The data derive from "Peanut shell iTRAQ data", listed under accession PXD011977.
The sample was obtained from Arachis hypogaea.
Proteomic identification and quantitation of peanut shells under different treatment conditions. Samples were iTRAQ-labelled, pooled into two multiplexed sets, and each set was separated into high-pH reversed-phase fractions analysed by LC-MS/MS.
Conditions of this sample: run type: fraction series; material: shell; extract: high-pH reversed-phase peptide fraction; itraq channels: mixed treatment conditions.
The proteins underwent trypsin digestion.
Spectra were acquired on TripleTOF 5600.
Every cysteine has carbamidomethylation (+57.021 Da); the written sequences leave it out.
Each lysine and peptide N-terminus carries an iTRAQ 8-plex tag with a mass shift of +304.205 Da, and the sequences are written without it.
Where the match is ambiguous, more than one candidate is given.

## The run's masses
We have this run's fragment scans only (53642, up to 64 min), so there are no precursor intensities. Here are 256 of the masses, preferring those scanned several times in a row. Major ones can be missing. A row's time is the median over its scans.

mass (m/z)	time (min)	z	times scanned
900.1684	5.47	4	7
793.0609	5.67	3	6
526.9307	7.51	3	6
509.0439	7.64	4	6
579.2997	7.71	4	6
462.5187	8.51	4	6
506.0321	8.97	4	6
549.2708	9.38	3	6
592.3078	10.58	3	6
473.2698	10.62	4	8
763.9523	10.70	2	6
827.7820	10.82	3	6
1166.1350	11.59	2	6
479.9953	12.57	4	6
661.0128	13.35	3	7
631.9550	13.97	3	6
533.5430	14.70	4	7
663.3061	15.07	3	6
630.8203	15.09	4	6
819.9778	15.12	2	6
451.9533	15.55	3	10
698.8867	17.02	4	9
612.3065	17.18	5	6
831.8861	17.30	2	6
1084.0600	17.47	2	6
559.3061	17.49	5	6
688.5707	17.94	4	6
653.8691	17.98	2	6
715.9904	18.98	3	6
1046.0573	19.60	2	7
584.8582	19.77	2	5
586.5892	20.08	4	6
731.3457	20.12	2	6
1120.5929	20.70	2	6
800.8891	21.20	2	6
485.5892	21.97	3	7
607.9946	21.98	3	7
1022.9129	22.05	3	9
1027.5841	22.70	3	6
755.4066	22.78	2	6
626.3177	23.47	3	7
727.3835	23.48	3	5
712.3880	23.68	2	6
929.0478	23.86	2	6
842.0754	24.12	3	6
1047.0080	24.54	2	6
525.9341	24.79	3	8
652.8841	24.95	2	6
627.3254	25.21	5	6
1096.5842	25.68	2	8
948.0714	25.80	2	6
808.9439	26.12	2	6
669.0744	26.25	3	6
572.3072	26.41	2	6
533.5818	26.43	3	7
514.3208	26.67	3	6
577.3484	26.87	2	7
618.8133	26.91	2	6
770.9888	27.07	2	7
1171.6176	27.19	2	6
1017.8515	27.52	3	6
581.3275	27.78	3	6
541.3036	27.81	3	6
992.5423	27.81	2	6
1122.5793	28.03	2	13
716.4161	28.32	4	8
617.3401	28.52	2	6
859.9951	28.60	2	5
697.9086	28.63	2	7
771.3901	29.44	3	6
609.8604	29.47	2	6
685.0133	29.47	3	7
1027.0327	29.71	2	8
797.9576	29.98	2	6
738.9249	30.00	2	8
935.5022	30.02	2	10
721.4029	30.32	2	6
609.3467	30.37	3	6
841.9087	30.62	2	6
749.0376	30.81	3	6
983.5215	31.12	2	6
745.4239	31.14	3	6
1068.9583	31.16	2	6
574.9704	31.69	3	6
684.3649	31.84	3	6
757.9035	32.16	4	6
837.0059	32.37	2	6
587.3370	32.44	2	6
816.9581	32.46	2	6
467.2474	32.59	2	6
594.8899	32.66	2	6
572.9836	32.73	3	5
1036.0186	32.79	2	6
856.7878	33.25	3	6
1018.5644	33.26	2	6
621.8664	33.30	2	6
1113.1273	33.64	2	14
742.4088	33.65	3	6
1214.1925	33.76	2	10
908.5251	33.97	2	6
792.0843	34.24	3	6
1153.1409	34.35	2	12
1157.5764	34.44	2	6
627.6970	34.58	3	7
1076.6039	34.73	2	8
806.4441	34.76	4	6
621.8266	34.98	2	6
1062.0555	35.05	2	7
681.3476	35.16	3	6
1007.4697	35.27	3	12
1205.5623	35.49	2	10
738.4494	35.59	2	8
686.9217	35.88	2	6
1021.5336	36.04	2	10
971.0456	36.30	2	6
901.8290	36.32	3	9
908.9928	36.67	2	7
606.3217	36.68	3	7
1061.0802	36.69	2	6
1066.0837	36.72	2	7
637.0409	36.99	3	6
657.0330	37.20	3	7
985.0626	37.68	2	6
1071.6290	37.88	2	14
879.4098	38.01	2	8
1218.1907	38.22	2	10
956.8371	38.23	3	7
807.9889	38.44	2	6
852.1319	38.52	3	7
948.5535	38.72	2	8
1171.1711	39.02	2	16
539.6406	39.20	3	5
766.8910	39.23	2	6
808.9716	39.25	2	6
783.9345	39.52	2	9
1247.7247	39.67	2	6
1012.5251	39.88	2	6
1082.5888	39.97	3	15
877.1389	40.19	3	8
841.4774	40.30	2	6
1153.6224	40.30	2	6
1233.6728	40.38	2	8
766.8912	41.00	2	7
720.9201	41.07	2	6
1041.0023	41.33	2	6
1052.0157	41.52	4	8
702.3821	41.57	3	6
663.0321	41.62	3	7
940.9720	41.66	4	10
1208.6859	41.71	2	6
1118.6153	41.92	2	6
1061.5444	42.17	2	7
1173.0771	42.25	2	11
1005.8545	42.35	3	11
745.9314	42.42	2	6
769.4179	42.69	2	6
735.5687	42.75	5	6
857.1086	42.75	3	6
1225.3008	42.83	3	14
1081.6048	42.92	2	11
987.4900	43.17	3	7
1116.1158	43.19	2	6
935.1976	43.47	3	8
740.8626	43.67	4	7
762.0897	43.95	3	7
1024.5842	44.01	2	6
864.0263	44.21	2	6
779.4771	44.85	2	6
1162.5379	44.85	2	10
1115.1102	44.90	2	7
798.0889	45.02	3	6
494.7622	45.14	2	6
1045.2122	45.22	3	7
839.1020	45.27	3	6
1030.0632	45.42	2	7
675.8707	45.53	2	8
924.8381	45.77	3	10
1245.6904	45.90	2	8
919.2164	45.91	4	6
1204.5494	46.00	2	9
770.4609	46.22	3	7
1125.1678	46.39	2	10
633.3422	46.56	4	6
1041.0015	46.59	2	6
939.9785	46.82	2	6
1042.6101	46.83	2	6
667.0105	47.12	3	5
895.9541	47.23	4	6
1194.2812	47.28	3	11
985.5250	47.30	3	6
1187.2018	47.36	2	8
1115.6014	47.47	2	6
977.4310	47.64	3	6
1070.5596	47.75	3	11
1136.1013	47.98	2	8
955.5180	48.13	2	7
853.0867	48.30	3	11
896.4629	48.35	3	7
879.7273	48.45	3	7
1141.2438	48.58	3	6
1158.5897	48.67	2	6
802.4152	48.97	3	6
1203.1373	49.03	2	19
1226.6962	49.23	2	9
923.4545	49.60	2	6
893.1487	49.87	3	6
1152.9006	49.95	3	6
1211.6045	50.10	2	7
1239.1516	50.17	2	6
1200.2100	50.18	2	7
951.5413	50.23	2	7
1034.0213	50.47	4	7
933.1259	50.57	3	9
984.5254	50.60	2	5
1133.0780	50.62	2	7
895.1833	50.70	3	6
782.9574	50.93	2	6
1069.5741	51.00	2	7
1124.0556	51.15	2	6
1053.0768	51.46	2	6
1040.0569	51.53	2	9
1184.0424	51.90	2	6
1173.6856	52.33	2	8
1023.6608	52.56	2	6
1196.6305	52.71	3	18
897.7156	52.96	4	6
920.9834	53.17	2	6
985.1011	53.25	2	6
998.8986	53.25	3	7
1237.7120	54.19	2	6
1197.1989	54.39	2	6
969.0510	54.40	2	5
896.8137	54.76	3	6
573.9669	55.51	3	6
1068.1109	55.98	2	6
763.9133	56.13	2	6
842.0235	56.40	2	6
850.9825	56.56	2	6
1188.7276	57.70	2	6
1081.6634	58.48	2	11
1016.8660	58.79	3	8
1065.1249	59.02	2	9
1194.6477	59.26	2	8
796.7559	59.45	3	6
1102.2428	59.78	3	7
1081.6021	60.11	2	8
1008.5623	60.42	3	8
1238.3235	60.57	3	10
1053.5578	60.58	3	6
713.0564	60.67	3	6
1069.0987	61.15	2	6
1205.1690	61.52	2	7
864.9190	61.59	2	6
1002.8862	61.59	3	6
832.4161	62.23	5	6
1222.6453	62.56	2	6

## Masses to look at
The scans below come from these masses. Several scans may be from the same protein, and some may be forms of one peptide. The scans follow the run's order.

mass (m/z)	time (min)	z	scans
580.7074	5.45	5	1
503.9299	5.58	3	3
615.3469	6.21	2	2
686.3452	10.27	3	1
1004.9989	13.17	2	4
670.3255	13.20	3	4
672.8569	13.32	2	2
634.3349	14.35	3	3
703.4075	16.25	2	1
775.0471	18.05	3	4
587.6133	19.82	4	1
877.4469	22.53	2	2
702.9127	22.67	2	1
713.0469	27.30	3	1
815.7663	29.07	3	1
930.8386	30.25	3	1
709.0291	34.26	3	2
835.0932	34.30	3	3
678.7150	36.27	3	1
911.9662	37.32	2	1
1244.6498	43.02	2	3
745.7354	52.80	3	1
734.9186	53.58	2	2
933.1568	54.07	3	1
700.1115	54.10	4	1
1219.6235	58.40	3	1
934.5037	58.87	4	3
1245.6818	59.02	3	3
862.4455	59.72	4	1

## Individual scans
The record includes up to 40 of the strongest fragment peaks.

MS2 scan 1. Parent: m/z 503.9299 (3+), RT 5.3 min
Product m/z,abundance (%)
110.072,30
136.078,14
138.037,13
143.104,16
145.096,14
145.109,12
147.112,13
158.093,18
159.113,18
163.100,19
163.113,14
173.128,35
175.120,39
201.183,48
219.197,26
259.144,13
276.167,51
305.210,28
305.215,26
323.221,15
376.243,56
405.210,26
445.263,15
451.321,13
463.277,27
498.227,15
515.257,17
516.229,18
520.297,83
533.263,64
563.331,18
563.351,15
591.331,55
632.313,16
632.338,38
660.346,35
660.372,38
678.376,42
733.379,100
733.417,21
Putative peptide: ASGASVTVQETR
Confidence in the match: confident, 99%
Alternatives: none found
Source protein: K Homology domain-containing protein (Ahy_B06g079894, A0A444YGL4)
Peaks accounted for:
  175.120 y1
  276.167 y2
  405.210 y3
  533.263 y4
  632.338 y5
  733.379 y6
  376.243 b1
  463.277 b2
  520.297 b3
  591.331 b4
  678.376 b5
  158.093 y1-NH3
  259.144 y2-NH3
  515.257 y4-H2O
  516.229 y4-NH3
  445.263 b2-H2O
  660.372 b5-H2O
  305.210 whole tag

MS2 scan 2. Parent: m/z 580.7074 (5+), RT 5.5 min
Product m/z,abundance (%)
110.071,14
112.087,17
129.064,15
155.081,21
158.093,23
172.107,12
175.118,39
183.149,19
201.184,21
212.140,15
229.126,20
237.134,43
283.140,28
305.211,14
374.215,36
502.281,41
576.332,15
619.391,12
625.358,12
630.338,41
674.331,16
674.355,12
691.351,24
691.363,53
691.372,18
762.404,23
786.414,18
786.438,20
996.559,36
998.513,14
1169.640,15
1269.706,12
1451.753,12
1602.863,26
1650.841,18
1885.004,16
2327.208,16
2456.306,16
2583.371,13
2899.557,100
Putative peptide: RDDAPRPGQPGQAPRPIGVGAGAGAAR
Confidence in the match: confident, 99%
Alternatives: none found
Source protein: 40S ribosomal protein S26 (Ahy_A10g050891, A0A445BAT1)
Peaks accounted for:
  175.118 y1
  374.215 y4
  502.281 y6
  630.338 y8
  786.414 y10
  996.559 y12
  625.358 y14^2
  1602.863 y18
  1885.004 y21
  576.332 b2
  691.363 b3
  762.404 b4
  1169.640 b8
  1451.753 b11
  1650.841 b13
  2583.371 b24
  158.093 y1-NH3
  229.126 y2-NH3
  674.331 b3-NH3
  998.513 b6-NH3
  2899.557 parent
  129.064 internal GA
  155.081 internal PG
  283.140 internal PGQ
  112.087 imm. R-NH3
  305.211 whole tag

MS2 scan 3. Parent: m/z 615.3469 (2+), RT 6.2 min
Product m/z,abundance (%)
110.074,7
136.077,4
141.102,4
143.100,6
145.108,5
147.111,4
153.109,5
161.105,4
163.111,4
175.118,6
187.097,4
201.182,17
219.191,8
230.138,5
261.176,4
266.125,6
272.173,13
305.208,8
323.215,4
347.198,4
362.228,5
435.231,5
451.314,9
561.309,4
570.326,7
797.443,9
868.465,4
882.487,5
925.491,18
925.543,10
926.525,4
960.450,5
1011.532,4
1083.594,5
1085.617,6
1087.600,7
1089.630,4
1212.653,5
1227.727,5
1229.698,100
Putative peptide: GAHVVMGVR
Confidence in the match: probable, 90%
Alternatives: none found
Source protein: Short-chain dehydrogenase TIC 32 (Ahy_A09g042502, A0A445BG39)
Peaks accounted for:
  175.118 y1
  561.309 y5
  797.443 y7
  868.465 y8
  362.228 b1
  570.326 b3
  1229.698 parent
  110.074 imm. H
  305.208 whole tag

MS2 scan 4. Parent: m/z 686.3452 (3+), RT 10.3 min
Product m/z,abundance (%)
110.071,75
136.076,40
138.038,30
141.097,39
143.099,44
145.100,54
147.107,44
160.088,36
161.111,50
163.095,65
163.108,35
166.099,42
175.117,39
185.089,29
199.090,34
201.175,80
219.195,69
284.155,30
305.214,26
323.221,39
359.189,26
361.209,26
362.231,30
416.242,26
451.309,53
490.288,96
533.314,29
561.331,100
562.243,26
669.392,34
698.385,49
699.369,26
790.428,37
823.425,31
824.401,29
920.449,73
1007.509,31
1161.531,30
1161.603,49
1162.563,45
Putative peptide: GQAHPTPGSPPYFGPSR
Confidence in the match: confident, 99%
Alternatives: none found
Source protein: fumarylacetoacetase (Ahy_B04g069550, A0A444ZCX7)
Peaks accounted for:
  175.117 y1
  823.425 y7
  920.449 y8
  1007.509 y9
  362.231 b1
  490.288 b2
  561.331 b3
  698.385 b4
  110.071 imm. H
  136.076 imm. Y

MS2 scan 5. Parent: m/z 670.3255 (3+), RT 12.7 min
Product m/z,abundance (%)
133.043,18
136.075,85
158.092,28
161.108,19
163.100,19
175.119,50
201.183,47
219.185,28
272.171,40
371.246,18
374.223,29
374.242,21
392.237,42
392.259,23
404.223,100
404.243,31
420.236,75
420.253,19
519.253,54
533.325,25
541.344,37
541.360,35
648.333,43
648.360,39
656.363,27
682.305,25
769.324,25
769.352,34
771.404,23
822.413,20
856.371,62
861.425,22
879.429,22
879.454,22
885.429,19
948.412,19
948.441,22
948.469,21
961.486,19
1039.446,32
Putative peptide: SPTGNEAYNDN[Deamidated]GLVPR
Confidence in the match: confident, 99%
Alternatives: none found
Source protein: Histone H2B (Ahy_A01g003225, A0A445ESG0)
Peaks accounted for:
  175.119 y1
  272.171 y2
  371.246 y3
  541.344 y5
  656.363 y6
  771.404 y7
  885.429 y8
  392.237 b1
  961.486 b7
  158.092 y1-NH3
  136.075 imm. Y

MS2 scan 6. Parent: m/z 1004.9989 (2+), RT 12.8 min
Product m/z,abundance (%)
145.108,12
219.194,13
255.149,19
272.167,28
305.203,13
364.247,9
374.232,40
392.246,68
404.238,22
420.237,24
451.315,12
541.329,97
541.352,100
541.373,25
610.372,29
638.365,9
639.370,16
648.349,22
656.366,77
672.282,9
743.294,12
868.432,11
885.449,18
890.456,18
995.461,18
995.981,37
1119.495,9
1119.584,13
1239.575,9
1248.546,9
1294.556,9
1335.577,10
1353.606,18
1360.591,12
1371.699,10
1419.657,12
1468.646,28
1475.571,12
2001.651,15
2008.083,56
Same neutral mass as scan 5, at another charge and at about the same time. Shared peaks include that scan's b1, y2, y5, y6 and y8.
Putative peptide: SPTGNEAYNDN[Deamidated]GLVPR
Confidence in the match: probable, 85%
Alternatives: none found
Source protein: Histone H2B (Ahy_A01g003225, A0A445ESG0)
Peaks accounted for:
  272.167 y2
  541.352 y5
  656.366 y6
  885.449 y8
  1419.657 y13
  392.246 b1
  890.456 b6
  1353.606 b10
  1468.646 b11
  255.149 y2-NH3
  868.432 y8-NH3
  364.247 a1
  995.981 parent-H2O^2

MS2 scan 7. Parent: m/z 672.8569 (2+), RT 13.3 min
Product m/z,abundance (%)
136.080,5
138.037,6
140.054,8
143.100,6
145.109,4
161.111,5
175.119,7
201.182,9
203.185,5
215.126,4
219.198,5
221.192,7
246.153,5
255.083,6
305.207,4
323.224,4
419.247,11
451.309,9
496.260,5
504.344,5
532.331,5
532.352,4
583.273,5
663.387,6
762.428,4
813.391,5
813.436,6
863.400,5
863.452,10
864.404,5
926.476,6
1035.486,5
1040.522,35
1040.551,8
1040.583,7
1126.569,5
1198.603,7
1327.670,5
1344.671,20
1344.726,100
Putative peptide: NIMVSSYAR
Confidence in the match: probable, 90%
Alternatives: none found
Source protein: Tubulin gamma chain (Ahy_A03g014776, A0A445A3R0)
Peaks accounted for:
  175.119 y1
  246.153 y2
  496.260 y4
  583.273 y5
  813.391 y7
  926.476 y8
  532.331 b2
  663.387 b3
  504.344 a2
  1344.726 parent

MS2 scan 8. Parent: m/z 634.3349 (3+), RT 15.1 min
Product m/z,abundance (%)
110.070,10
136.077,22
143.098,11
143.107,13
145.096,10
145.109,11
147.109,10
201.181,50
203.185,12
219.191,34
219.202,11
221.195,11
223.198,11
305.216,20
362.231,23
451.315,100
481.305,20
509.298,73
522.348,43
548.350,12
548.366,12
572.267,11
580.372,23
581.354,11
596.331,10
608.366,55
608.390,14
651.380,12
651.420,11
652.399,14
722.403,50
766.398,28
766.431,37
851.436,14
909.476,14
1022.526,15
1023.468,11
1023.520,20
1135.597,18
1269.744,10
Putative peptide: GFVNEGNLDEAK
Confidence in the match: confident, 99%
Alternatives: none found
Source protein: Pentatricopeptide repeat-containing protein (Ahy_A03g011735, A0A445DRL0)
Peaks accounted for:
  451.315 y1
  522.348 y2
  362.231 b1
  509.298 b2
  608.366 b3
  722.403 b4
  1135.597 b8
  481.305 a2
  580.372 a3

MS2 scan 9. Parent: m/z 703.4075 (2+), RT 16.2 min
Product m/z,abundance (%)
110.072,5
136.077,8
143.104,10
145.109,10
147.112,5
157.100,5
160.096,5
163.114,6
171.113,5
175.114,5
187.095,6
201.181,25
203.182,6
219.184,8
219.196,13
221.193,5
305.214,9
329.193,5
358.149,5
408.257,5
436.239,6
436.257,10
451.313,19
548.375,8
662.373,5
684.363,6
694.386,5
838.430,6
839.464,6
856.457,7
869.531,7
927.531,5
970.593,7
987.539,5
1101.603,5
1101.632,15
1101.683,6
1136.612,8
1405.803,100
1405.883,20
Putative peptide: MTFATVK
Confidence in the match: confident, 99%
Alternatives: none found
Source protein: Serine carboxypeptidase-like (Ahy_A10g051290, A0A445BCE0)
Peaks accounted for:
  451.313 y1
  869.531 y5
  970.593 y6
  436.257 b1
  684.363 b3
  856.457 b5
  838.430 b5-H2O
  408.257 a1
  305.214 whole tag

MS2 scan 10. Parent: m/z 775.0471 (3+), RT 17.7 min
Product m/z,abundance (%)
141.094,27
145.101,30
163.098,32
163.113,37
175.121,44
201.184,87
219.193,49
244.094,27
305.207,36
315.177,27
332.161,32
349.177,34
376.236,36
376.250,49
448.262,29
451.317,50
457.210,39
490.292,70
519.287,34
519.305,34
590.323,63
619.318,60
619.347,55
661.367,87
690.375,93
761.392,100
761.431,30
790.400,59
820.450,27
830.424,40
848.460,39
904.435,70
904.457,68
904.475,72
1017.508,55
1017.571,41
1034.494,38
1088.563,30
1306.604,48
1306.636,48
Putative peptide: ANEAASADSNAINEAAAVSSR
Confidence in the match: confident, 99%
Alternatives: none found
Source protein: CCR4-NOT transcription complex subunit (Ahy_A01g000153, A0A445EJJ1)
Peaks accounted for:
  175.121 y1
  349.177 y3
  519.287 y5
  590.323 y6
  661.367 y7
  790.400 y8
  904.457 y9
  1088.563 y11
  376.250 b1
  490.292 b2
  619.347 b3
  690.375 b4
  1034.494 b8
  1306.604 b11
  332.161 y3-NH3
  830.424 b6-H2O
  244.094 internal NE

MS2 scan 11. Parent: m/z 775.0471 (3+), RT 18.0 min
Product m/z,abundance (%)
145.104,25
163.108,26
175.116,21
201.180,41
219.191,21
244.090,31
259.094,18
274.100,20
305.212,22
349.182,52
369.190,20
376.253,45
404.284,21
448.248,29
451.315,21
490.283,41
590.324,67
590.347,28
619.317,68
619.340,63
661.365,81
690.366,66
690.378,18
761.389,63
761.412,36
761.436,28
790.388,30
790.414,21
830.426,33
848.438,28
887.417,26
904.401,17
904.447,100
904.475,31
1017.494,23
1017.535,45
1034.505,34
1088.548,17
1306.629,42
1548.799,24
The same precursor as scan 10 and at about the same time. Shared peaks include scan 10's b11, y1, y3, y6, y7, y8, y9 and y11.
Putative peptide: ANEAASADSNAINEAAAVSSR
Confidence in the match: confident, 99%
Alternatives: none found
Source protein: CCR4-NOT transcription complex subunit (Ahy_A01g000153, A0A445EJJ1)
Peaks accounted for:
  175.116 y1
  349.182 y3
  448.248 y4
  590.324 y6
  661.365 y7
  790.414 y8
  904.447 y9
  1017.535 y10
  1088.548 y11
  376.253 b1
  490.283 b2
  619.340 b3
  690.378 b4
  761.412 b5
  848.438 b6
  1034.505 b8
  1306.629 b11
  887.417 y9-NH3
  830.426 b6-H2O
  1017.494 b8-NH3
  244.090 internal NE
  305.212 whole tag

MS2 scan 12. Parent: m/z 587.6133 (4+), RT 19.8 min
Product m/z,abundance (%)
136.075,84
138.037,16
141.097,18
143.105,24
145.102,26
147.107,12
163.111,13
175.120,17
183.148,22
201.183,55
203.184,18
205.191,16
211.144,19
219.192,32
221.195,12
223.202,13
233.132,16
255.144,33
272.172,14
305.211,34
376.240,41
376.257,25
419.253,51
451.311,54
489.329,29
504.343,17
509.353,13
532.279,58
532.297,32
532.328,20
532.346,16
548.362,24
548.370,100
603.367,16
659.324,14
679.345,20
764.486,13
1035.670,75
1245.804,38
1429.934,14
Putative peptide: NIAKPIIAEQIPK
Confidence in the match: confident, 99%
Alternatives: none found
Source protein: Synaptotagmin (Ahy_A03g016421, A0A445E374)
Peaks accounted for:
  451.311 y1
  548.370 y2
  419.253 b1
  532.346 b2
  603.367 b3
  1035.670 b4
  1245.804 b6
  1429.934 b8
  504.343 a2
  305.211 whole tag

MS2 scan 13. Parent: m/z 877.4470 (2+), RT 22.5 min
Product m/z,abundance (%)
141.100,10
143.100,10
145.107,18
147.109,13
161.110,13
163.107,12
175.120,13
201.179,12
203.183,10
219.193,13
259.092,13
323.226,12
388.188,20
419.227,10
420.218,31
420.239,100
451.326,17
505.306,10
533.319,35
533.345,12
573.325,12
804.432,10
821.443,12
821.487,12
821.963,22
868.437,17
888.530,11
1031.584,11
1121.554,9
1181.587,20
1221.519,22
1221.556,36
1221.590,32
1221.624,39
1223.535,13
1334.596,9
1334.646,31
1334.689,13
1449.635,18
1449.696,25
Putative peptide: DLPGSSGIMQTMGR
Confidence in the match: probable, 90%
Alternatives: none found
Source protein: adenylate kinase (Ahy_B03g066258, A0A445A3I9)
Peaks accounted for:
  175.120 y1
  1221.556 y12
  1334.646 y13
  420.239 b1
  533.319 b2
  1031.584 b8
  868.437 parent-H2O^2

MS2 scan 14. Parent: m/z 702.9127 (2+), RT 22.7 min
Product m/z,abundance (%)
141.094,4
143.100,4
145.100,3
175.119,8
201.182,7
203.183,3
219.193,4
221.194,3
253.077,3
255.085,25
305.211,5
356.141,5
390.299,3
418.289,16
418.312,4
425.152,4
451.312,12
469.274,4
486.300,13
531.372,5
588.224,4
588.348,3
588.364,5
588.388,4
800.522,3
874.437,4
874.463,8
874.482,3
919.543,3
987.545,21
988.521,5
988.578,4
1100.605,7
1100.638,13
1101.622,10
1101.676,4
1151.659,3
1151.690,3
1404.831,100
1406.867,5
Putative peptide: LLSATEPTLR
Confidence in the match: probable, 90%
Alternatives: none found
Source protein: fumarylacetoacetase (Ahy_B04g069550, A0A444ZCX7)
Peaks accounted for:
  175.119 y1
  486.300 y4
  874.463 y8
  987.545 y9
  418.289 b1
  531.372 b2
  919.543 b6
  469.274 y4-NH3
  390.299 a1
  1404.831 parent
  305.211 whole tag

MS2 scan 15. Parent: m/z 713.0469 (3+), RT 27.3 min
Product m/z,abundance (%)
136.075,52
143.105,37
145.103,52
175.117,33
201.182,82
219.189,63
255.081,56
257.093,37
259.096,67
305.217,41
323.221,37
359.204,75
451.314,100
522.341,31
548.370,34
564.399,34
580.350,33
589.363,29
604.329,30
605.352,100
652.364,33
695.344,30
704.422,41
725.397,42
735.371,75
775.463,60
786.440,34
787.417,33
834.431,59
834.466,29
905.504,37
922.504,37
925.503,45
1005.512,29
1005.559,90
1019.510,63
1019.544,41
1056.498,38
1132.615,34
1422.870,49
Putative peptide: no peptide assigned

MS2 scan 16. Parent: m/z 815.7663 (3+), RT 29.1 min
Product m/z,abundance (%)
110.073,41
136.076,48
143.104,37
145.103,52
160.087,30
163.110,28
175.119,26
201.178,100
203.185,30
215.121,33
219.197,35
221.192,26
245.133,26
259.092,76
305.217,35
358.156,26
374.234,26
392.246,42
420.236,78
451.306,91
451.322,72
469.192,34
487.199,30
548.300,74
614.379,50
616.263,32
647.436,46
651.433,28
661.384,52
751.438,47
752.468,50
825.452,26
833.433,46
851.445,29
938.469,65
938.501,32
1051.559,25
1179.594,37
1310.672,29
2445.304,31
Putative peptide: DQLYNLQMLEAAHYK
Confidence in the match: confident, 99%
Alternatives: none found
Source protein: CCR4-NOT transcription complex subunit (Ahy_A01g000153, A0A445EJJ1)
Peaks accounted for:
  451.322 y1
  614.379 y2
  751.438 y3
  420.236 b1
  548.300 b2
  661.384 b3
  938.501 b5
  1051.559 b6
  1310.672 b8
  392.246 a1
  2445.304 parent
  110.073 imm. H
  136.076 imm. Y

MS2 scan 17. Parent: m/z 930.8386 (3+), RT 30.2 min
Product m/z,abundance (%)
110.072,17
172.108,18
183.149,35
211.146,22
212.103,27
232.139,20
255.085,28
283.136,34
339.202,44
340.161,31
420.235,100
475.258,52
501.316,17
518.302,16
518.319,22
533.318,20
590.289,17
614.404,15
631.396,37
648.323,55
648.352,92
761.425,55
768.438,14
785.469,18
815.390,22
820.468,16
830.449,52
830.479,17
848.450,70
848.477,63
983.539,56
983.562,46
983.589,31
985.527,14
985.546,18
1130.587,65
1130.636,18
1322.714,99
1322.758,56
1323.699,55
Putative peptide: DIDLSPGQPLQPNQPTGNLGVIGR
Confidence in the match: confident, 99%
Alternatives: none found
Source protein: CCR4-NOT transcription complex subunit (Ahy_A01g000153, A0A445EJJ1)
Peaks accounted for:
  232.139 y2
  501.316 y5
  614.404 y6
  785.469 y8
  983.562 y10
  1322.714 y13
  420.235 b1
  533.318 b2
  648.352 b3
  761.425 b4
  848.477 b5
  1130.587 b8
  768.438 y8-NH3
  830.449 b5-H2O
  1323.699 b10-NH3
  820.468 a5
  183.149 internal PL-CO
  211.146 internal PL
  212.103 internal PN
  339.202 internal QPL
  340.161 internal QPN

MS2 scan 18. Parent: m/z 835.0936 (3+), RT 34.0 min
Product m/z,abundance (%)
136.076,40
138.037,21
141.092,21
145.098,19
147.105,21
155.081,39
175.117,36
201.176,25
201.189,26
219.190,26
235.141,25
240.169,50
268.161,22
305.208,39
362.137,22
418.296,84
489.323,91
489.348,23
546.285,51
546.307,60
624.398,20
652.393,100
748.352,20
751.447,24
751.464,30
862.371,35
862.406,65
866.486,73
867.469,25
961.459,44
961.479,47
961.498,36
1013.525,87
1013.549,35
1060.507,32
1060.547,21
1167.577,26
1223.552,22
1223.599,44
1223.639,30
Putative peptide: IAYVDM[Oxidation]PGIYVVNSDGSNLR
Confidence in the match: confident, 99%
Alternatives: none found
Source protein: Dipeptidylpeptidase IV N-terminal domain-containing protein (Ahy_A08g038268, A0A445BT13)
Peaks accounted for:
  175.117 y1
  546.307 y5
  748.352 y7
  862.406 y8
  961.479 y9
  1060.547 y10
  1223.599 y11
  418.296 b1
  652.393 b3
  751.464 b4
  866.486 b5
  1013.525 b6
  624.398 a3
  155.081 internal PG
  362.137 internal VDM[Oxidation]
  136.076 imm. Y

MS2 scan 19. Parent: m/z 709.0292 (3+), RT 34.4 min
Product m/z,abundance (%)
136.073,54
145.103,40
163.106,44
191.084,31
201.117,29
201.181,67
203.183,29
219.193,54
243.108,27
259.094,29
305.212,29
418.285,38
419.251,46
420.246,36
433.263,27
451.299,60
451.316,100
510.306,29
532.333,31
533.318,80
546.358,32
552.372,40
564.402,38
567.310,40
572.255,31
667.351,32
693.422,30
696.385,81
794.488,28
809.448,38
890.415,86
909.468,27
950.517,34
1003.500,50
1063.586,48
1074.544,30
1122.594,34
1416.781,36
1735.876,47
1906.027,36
Putative peptide: DLYINQAIQMDVAGNR
Confidence in the match: probable, 90%
Alternatives: none found
Source protein: 40S ribosomal protein S7 (Ahy_A04g017107, A0A445DA11)
Peaks accounted for:
  890.415 y8
  1003.500 y9
  1074.544 y10
  420.246 b1
  533.318 b2
  696.385 b3
  1122.594 b7
  243.108 internal AGN
  136.073 imm. Y
  305.212 whole tag

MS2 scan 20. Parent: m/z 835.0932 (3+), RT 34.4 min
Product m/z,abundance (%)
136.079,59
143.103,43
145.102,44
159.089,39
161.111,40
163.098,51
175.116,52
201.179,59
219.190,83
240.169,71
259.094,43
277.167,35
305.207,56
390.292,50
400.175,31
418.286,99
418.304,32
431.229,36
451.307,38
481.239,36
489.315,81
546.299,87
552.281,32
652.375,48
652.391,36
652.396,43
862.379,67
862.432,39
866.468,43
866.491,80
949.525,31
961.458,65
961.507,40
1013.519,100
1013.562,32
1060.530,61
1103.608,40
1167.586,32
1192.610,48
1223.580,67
The same precursor as scan 18 and at about the same time. Recurring here: that scan's b3, b5, b6, y1, y5, y9, y10 and y11.
Putative peptide: IAYVDM[Oxidation]PGIYVVNSDGSNLR
Confidence in the match: confident, 99%
Alternatives: none found
Source protein: Dipeptidylpeptidase IV N-terminal domain-containing protein (Ahy_A08g038268, A0A445BT13)
Peaks accounted for:
  175.116 y1
  546.299 y5
  862.379 y8
  961.458 y9
  481.239 y9^2
  1060.530 y10
  1223.580 y11
  418.304 b1
  652.396 b3
  866.491 b5
  1013.519 b6
  1167.586 b8
  949.525 b6-CH4SO
  390.292 a1

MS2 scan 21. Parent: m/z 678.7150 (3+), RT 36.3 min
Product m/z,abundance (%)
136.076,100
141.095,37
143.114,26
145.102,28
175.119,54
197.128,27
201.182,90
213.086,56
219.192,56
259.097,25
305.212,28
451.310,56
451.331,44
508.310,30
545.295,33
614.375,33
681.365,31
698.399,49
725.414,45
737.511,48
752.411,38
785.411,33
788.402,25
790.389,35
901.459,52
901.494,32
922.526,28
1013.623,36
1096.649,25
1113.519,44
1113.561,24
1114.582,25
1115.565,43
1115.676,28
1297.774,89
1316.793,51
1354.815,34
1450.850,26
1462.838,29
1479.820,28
Putative peptide: FGATAIGITLSPVQAQR
Confidence in the match: likely, 80%
Alternatives: none found
Source protein: Methyltransferase type 11 domain-containing protein (Ahy_A05g024906, A0A445D7T3), if the peptide is right
Peaks accounted for:
  175.119 y1
  698.399 y6
  785.411 y7
  752.411 b5
  922.526 b7
  681.365 y6-NH3
  305.212 whole tag

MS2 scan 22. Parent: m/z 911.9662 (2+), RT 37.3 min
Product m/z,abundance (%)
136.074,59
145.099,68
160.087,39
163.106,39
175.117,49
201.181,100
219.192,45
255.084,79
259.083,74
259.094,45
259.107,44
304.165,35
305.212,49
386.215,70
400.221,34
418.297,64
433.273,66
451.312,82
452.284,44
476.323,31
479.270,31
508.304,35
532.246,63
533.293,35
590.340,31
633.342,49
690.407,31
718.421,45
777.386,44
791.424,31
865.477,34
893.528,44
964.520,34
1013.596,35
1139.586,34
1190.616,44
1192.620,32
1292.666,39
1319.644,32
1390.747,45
Putative peptide: QAEIISTIEEETR
Confidence in the match: probable, 90%
Alternatives: none found
Source protein: Micro-fibrillar-associated protein 1 C-terminal domain-containing protein (Ahy_B03g068765, A0A445AAR6)
Peaks accounted for:
  175.117 y1
  1190.616 y10
  1319.644 y11
  433.273 b1
  633.342 b3
  305.212 whole tag

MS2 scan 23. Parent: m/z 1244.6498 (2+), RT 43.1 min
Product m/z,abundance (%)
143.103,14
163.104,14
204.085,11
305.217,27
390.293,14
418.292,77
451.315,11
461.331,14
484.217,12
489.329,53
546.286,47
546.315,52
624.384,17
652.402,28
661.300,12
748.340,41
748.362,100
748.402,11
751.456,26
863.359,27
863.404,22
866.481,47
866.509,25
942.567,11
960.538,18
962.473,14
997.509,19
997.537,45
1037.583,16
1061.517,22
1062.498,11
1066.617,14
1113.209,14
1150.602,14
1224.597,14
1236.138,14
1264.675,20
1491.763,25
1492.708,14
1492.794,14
Against scan 18, this peptide measures about 14.97 Da lighter. Recurring here: scan 18's b1, b3, b4, b5 and y7.
Putative peptide: IAYVDMPGIYVVN[Deamidated]SDGSNLR
Confidence in the match: likely, 80%
Alternatives: IAYVDMPGIYVVNSDGSNLR picked at isotope +1 - unlikely, 5%
Source protein: Dipeptidylpeptidase IV N-terminal domain-containing protein (Ahy_A08g038268, A0A445BT13)
Fragments explained for the first candidate:
  748.362 y7
  962.473 y9
  1061.517 y10
  1224.597 y11
  1491.763 y14
  418.292 b1
  489.329 b2
  652.402 b3
  751.456 b4
  866.481 b5
  997.537 b6
  1264.675 b9
  461.331 a2
  1236.138 parent-NH3^2

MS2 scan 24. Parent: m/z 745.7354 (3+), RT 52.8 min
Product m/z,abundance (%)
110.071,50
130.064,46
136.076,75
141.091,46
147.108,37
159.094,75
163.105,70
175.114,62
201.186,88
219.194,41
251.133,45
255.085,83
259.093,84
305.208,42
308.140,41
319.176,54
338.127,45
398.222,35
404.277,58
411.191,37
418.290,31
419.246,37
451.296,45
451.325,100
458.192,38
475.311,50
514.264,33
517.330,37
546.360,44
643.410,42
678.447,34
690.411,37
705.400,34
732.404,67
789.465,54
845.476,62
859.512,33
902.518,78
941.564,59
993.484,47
Putative peptide: VAQELGVQLGEEVGYAIR
Confidence in the match: unlikely, 35%
Alternatives: none found
Source protein: RNA helicase (Ahy_B03g061830, A0A444ZS48), if the peptide is right
Peaks accounted for:
  993.484 y9
  404.277 b1
  475.311 b2
  902.518 b6
  136.076 imm. Y

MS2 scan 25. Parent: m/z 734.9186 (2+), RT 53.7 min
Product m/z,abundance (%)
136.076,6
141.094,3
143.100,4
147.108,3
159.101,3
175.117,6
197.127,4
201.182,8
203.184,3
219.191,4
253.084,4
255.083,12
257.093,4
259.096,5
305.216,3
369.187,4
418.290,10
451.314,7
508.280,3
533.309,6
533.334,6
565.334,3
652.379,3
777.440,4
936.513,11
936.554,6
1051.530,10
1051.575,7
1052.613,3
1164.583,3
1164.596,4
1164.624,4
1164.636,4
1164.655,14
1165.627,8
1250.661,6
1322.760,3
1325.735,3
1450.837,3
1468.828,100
Putative peptide: IDMIALSFVR
Confidence in the match: probable, 90%
Alternatives: none found
Source protein: Pyruvate kinase (Ahy_A05g023588, A0A445D3V5)
Peaks accounted for:
  175.117 y1
  508.280 y4
  936.513 y8
  1051.530 y9
  418.290 b1
  533.309 b2
  777.440 b4
  1468.828 parent

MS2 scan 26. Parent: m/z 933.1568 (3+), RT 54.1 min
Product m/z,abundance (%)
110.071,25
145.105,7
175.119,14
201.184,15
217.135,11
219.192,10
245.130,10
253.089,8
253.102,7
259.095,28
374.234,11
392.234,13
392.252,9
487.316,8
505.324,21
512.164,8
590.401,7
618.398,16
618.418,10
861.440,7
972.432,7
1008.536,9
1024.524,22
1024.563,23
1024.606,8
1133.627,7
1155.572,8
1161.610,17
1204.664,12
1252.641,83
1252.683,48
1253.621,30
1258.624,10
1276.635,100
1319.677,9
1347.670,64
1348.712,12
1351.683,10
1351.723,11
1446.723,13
Putative peptide: SLIFSGDHDAVVPFFSTQAWIR
Confidence in the match: confident, 99%
Alternatives: none found
Source protein: a variant or close relative of Serine carboxypeptidase-like (Ahy_A10g051290, A0A445BCE0)
Peaks accounted for:
  175.119 y1
  1008.536 y8
  1155.572 y9
  1252.641 y10
  1351.723 y11
  392.252 b1
  505.324 b2
  618.418 b3
  1024.563 b7
  1161.610 b8
  1276.635 b9
  1347.670 b10
  487.316 b2-H2O
  1258.624 b9-H2O
  1133.627 a8
  217.135 internal PF-CO
  245.130 internal PF
  110.071 imm. H

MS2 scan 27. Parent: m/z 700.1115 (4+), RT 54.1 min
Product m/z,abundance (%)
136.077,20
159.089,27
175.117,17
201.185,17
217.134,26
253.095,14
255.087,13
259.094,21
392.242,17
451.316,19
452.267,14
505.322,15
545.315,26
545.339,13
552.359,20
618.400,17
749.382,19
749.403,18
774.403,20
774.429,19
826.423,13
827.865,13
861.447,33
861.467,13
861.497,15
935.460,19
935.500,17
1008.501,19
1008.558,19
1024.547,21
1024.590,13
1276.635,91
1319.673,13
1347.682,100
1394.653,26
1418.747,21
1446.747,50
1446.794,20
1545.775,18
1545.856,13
The same neutral mass as scan 26, at another charge and at about the same time. Recurring here: scan 26's b1, b2, b7, b9, b10 and y1.
Putative peptide: SLIFSGDHDAVVPFFSTQAWIR
Confidence in the match: probable, 90%
Alternatives: none found
Source protein: a variant or close relative of Serine carboxypeptidase-like (Ahy_A10g051290, A0A445BCE0)
Peaks accounted for:
  175.117 y1
  545.315 y4
  774.429 y6
  861.467 y7
  392.242 b1
  505.322 b2
  618.400 b3
  1024.547 b7
  1276.635 b9
  1347.682 b10
  1446.747 b11
  1008.501 y18-NH3^2
  1319.673 a10
  1418.747 a11
  159.089 imm. W

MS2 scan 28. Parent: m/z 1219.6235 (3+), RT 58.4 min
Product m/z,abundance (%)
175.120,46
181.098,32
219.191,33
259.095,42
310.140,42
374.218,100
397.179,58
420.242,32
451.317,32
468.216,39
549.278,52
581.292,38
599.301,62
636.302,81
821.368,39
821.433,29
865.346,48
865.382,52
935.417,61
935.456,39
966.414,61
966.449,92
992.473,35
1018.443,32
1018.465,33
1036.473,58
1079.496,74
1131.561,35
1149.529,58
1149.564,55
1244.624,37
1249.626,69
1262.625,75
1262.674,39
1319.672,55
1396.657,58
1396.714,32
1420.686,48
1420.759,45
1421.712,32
Putative peptide: DETGNNTILGTPTESALLEFGLLTGGDFDAQR
Confidence in the match: probable, 90%
Alternatives: none found
Source protein: Calcium-transporting ATPase (Ahy_A03g015502, A0A445E0J4)
Peaks accounted for:
  175.120 y1
  374.218 y3
  636.302 y5
  865.382 y8
  966.414 y9
  1079.496 y10
  1249.626 y12
  420.242 b1
  549.278 b2
  935.456 b6
  1036.473 b7
  1149.564 b8
  1262.674 b9
  1319.672 b10
  310.140 y5-NH3^2
  1018.465 b7-H2O
  1131.561 b8-H2O
  1244.624 b9-H2O
  599.301 internal PTESAL

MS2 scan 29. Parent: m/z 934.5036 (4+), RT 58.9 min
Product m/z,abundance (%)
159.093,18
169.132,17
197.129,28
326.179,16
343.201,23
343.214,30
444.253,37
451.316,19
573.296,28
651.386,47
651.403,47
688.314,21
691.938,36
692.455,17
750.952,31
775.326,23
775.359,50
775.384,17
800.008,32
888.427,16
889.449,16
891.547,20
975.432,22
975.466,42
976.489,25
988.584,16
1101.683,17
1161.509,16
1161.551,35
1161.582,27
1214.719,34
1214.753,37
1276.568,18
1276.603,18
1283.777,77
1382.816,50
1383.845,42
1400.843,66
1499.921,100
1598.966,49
Putative peptide: YRPAVPILSVVVPVLTTDSFDWSISDETPAR
Confidence in the match: confident, 99%
Alternatives: none found
Source protein: Pyruvate kinase (Ahy_A05g023588, A0A445D3V5)
Peaks accounted for:
  343.214 y3
  444.253 y4
  573.296 y5
  688.314 y6
  775.359 y7
  888.427 y8
  975.466 y9
  1161.551 y10
  1276.568 y11
  891.547 b5
  988.584 b6
  1101.683 b7
  1214.753 b8
  651.403 b9^2
  1400.843 b10
  1499.921 b11
  1598.966 b12
  800.008 b12^2
  326.179 y3-NH3
  1283.777 b9-H2O
  1383.845 b10-NH3
  691.938 b10-H2O^2
  169.132 internal VP-CO
  197.129 internal VP
  159.093 imm. W

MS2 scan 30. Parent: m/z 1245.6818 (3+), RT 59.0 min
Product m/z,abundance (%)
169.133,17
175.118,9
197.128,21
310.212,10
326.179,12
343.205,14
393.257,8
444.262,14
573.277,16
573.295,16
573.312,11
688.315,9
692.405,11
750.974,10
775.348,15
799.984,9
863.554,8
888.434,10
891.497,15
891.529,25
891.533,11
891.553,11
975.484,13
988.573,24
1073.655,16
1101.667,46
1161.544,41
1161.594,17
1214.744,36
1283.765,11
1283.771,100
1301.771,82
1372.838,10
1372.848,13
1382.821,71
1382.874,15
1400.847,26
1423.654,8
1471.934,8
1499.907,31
Same neutral mass as scan 29, at another charge and at about the same time. Shared peaks include that scan's y3, y4, y5, y6, y7, y8, y9 and y10.
Putative peptide: YRPAVPILSVVVPVLTTDSFDWSISDETPAR
Confidence in the match: confident, 99%
Alternatives: none found
Source protein: Pyruvate kinase (Ahy_A05g023588, A0A445D3V5)
Peaks accounted for:
  175.118 y1
  343.205 y3
  444.262 y4
  573.295 y5
  688.315 y6
  775.348 y7
  888.434 y8
  975.484 y9
  1161.544 y10
  1423.654 y12
  891.533 b5
  988.573 b6
  1101.667 b7
  1214.744 b8
  1301.771 b9
  1400.847 b10
  1499.907 b11
  799.984 b12^2
  326.179 y3-NH3
  1283.771 b9-H2O
  1382.821 b10-H2O
  692.405 b10-NH3^2
  1372.848 a10
  169.133 internal VP-CO
  197.128 internal VP
  310.212 internal VPI

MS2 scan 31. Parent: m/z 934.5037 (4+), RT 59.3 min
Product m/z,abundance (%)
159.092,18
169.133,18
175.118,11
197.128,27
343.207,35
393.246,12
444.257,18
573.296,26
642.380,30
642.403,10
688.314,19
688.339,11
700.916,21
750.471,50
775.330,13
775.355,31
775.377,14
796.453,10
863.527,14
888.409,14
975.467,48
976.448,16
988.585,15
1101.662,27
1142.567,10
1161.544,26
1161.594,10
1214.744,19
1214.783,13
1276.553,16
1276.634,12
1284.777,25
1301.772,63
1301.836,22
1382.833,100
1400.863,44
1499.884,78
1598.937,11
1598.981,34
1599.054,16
The same precursor as scan 29 and at about the same time. Shared peaks include scan 29's y3, y4, y5, y6, y7, y9, y10 and y11.
Putative peptide: YRPAVPILSVVVPVLTTDSFDWSISDETPAR
Confidence in the match: confident, 99%
Alternatives: none found
Source protein: Pyruvate kinase (Ahy_A05g023588, A0A445D3V5)
Peaks accounted for:
  175.118 y1
  343.207 y3
  444.257 y4
  573.296 y5
  688.314 y6
  775.355 y7
  975.467 y9
  1161.544 y10
  1276.553 y11
  988.585 b6
  1101.662 b7
  1214.744 b8
  1301.772 b9
  1400.863 b10
  700.916 b10^2
  750.471 b11^2
  1598.981 b12
  1284.777 b9-NH3
  642.380 b9-H2O^2
  1382.833 b10-H2O
  169.133 internal VP-CO
  197.128 internal VP
  159.092 imm. W

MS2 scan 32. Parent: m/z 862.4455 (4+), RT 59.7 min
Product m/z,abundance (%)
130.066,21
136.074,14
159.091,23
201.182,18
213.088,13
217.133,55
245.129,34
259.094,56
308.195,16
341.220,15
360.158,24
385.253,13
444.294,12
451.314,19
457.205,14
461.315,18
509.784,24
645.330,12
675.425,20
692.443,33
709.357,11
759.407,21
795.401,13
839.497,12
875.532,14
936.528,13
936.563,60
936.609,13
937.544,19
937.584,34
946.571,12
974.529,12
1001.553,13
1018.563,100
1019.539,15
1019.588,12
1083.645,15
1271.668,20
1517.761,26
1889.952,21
Putative peptide: RPTPFDPSSLDAWDPFETFPFPPLPLR
Confidence in the match: probable, 90%
Alternatives: none found
Source protein: SHSP domain-containing protein (Ahy_B07g087831, A0A444YD32)
Peaks accounted for:
  385.253 y3
  692.443 y6
  839.497 y7
  936.563 y8
  1083.645 y9
  461.315 b1
  1018.563 b6
  509.784 b6^2
  645.330 b9^2
  1517.761 b11
  759.407 b11^2
  1889.952 b14
  675.425 y6-NH3
  1001.553 b6-NH3
  1271.668 b9-H2O
  213.088 internal DP
  217.133 internal PF-CO
  245.129 internal PF
  308.195 internal PPL
  457.205 internal PFDP
  159.091 imm. W

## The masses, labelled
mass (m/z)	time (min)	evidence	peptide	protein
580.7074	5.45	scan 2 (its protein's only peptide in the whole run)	RDDAPRPGQPGQAPRPIGVGAGAGAAR	40S ribosomal protein S26 (A0A445BAT1) (rests on one peptide)
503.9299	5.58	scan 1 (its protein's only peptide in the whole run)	ASGASVTVQETR	K Homology domain-containing protein (A0A444YGL4) (rests on one peptide)
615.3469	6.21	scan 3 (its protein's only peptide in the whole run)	GAHVVMGVR	Short-chain dehydrogenase TIC 32 (A0A445BG39) (rests on one peptide)
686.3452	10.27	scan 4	GQAHPTPGSPPYFGPSR	fumarylacetoacetase (A0A444ZCX7)
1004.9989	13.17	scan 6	SPTGNEAYNDN[Deamidated]GLVPR	Histone H2B (A0A445ESG0)
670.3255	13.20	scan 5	SPTGNEAYNDN[Deamidated]GLVPR	Histone H2B (A0A445ESG0)
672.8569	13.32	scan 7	NIMVSSYAR	Tubulin gamma chain (A0A445A3R0)
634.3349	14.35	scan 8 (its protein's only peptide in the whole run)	GFVNEGNLDEAK	Pentatricopeptide repeat-containing protein (A0A445DRL0) (rests on one peptide)
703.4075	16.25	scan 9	MTFATVK	Serine carboxypeptidase-like (A0A445BCE0)
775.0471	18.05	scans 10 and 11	ANEAASADSNAINEAAAVSSR	CCR4-NOT transcription complex subunit (A0A445EJJ1)
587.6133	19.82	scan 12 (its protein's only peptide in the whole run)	NIAKPIIAEQIPK	Synaptotagmin (A0A445E374) (rests on one peptide)
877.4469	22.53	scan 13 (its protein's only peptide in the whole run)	DLPGSSGIMQTMGR	adenylate kinase (A0A445A3I9) (rests on one peptide)
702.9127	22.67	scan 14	LLSATEPTLR	fumarylacetoacetase (A0A444ZCX7)
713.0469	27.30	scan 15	unlabelled	-
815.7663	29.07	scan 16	DQLYNLQMLEAAHYK	CCR4-NOT transcription complex subunit (A0A445EJJ1)
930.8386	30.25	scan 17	DIDLSPGQPLQPNQPTGNLGVIGR	CCR4-NOT transcription complex subunit (A0A445EJJ1)
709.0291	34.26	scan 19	DLYINQAIQMDVAGNR	40S ribosomal protein S7 (A0A445DA11)
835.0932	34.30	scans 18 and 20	IAYVDM[Oxidation]PGIYVVNSDGSNLR	Dipeptidylpeptidase IV N-terminal domain-containing protein (A0A445BT13)
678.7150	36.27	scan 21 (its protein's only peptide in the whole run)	FGATAIGITLSPVQAQR (uncertain)	Methyltransferase type 11 domain-containing protein (A0A445D7T3), if the peptide is right (rests on one peptide)
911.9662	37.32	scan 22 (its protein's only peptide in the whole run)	QAEIISTIEEETR	Micro-fibrillar-associated protein 1 C-terminal domain-containing protein (A0A445AAR6) (rests on one peptide)
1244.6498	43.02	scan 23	IAYVDMPGIYVVN[Deamidated]SDGSNLR (uncertain)	Dipeptidylpeptidase IV N-terminal domain-containing protein (A0A445BT13)
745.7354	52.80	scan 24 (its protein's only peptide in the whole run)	VAQELGVQLGEEVGYAIR (only a guess)	RNA helicase (A0A444ZS48), if the peptide is right (rests on one peptide)
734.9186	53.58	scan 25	IDMIALSFVR	Pyruvate kinase (A0A445D3V5)
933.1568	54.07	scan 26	SLIFSGDHDAVVPFFSTQAWIR	a variant or close relative of Serine carboxypeptidase-like (A0A445BCE0)
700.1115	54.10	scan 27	SLIFSGDHDAVVPFFSTQAWIR	a variant or close relative of Serine carboxypeptidase-like (A0A445BCE0)
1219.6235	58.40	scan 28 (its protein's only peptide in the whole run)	DETGNNTILGTPTESALLEFGLLTGGDFDAQR	Calcium-transporting ATPase (A0A445E0J4) (rests on one peptide)
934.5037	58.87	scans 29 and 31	YRPAVPILSVVVPVLTTDSFDWSISDETPAR	Pyruvate kinase (A0A445D3V5)
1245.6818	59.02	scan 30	YRPAVPILSVVVPVLTTDSFDWSISDETPAR	Pyruvate kinase (A0A445D3V5)
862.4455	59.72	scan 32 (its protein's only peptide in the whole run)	RPTPFDPSSLDAWDPFETFPFPPLPLR	SHSP domain-containing protein (A0A444YD32) (rests on one peptide)

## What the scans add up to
- Scans 4 and 14: 2 peptides of fumarylacetoacetase (Ahy_B04g069550, A0A444ZCX7). These scans cover residues 92-101 and 225-241 of its 505 residues.
- Scans 9, 26 and 27: 2 peptides of Serine carboxypeptidase-like (Ahy_A10g051290, A0A445BCE0) or of its close relatives.
- Scans 10, 11, 16 and 17: 3 peptides of CCR4-NOT transcription complex subunit (Ahy_A01g000153, A0A445EJJ1). These scans cover residues 468-488, 709-732 and 759-773 of its 915 residues.
- Scans 25, 29, 30 and 31: 2 peptides of Pyruvate kinase (Ahy_A05g023588, A0A445D3V5). These scans cover residues 207-216 and 414-444 of its 510 residues.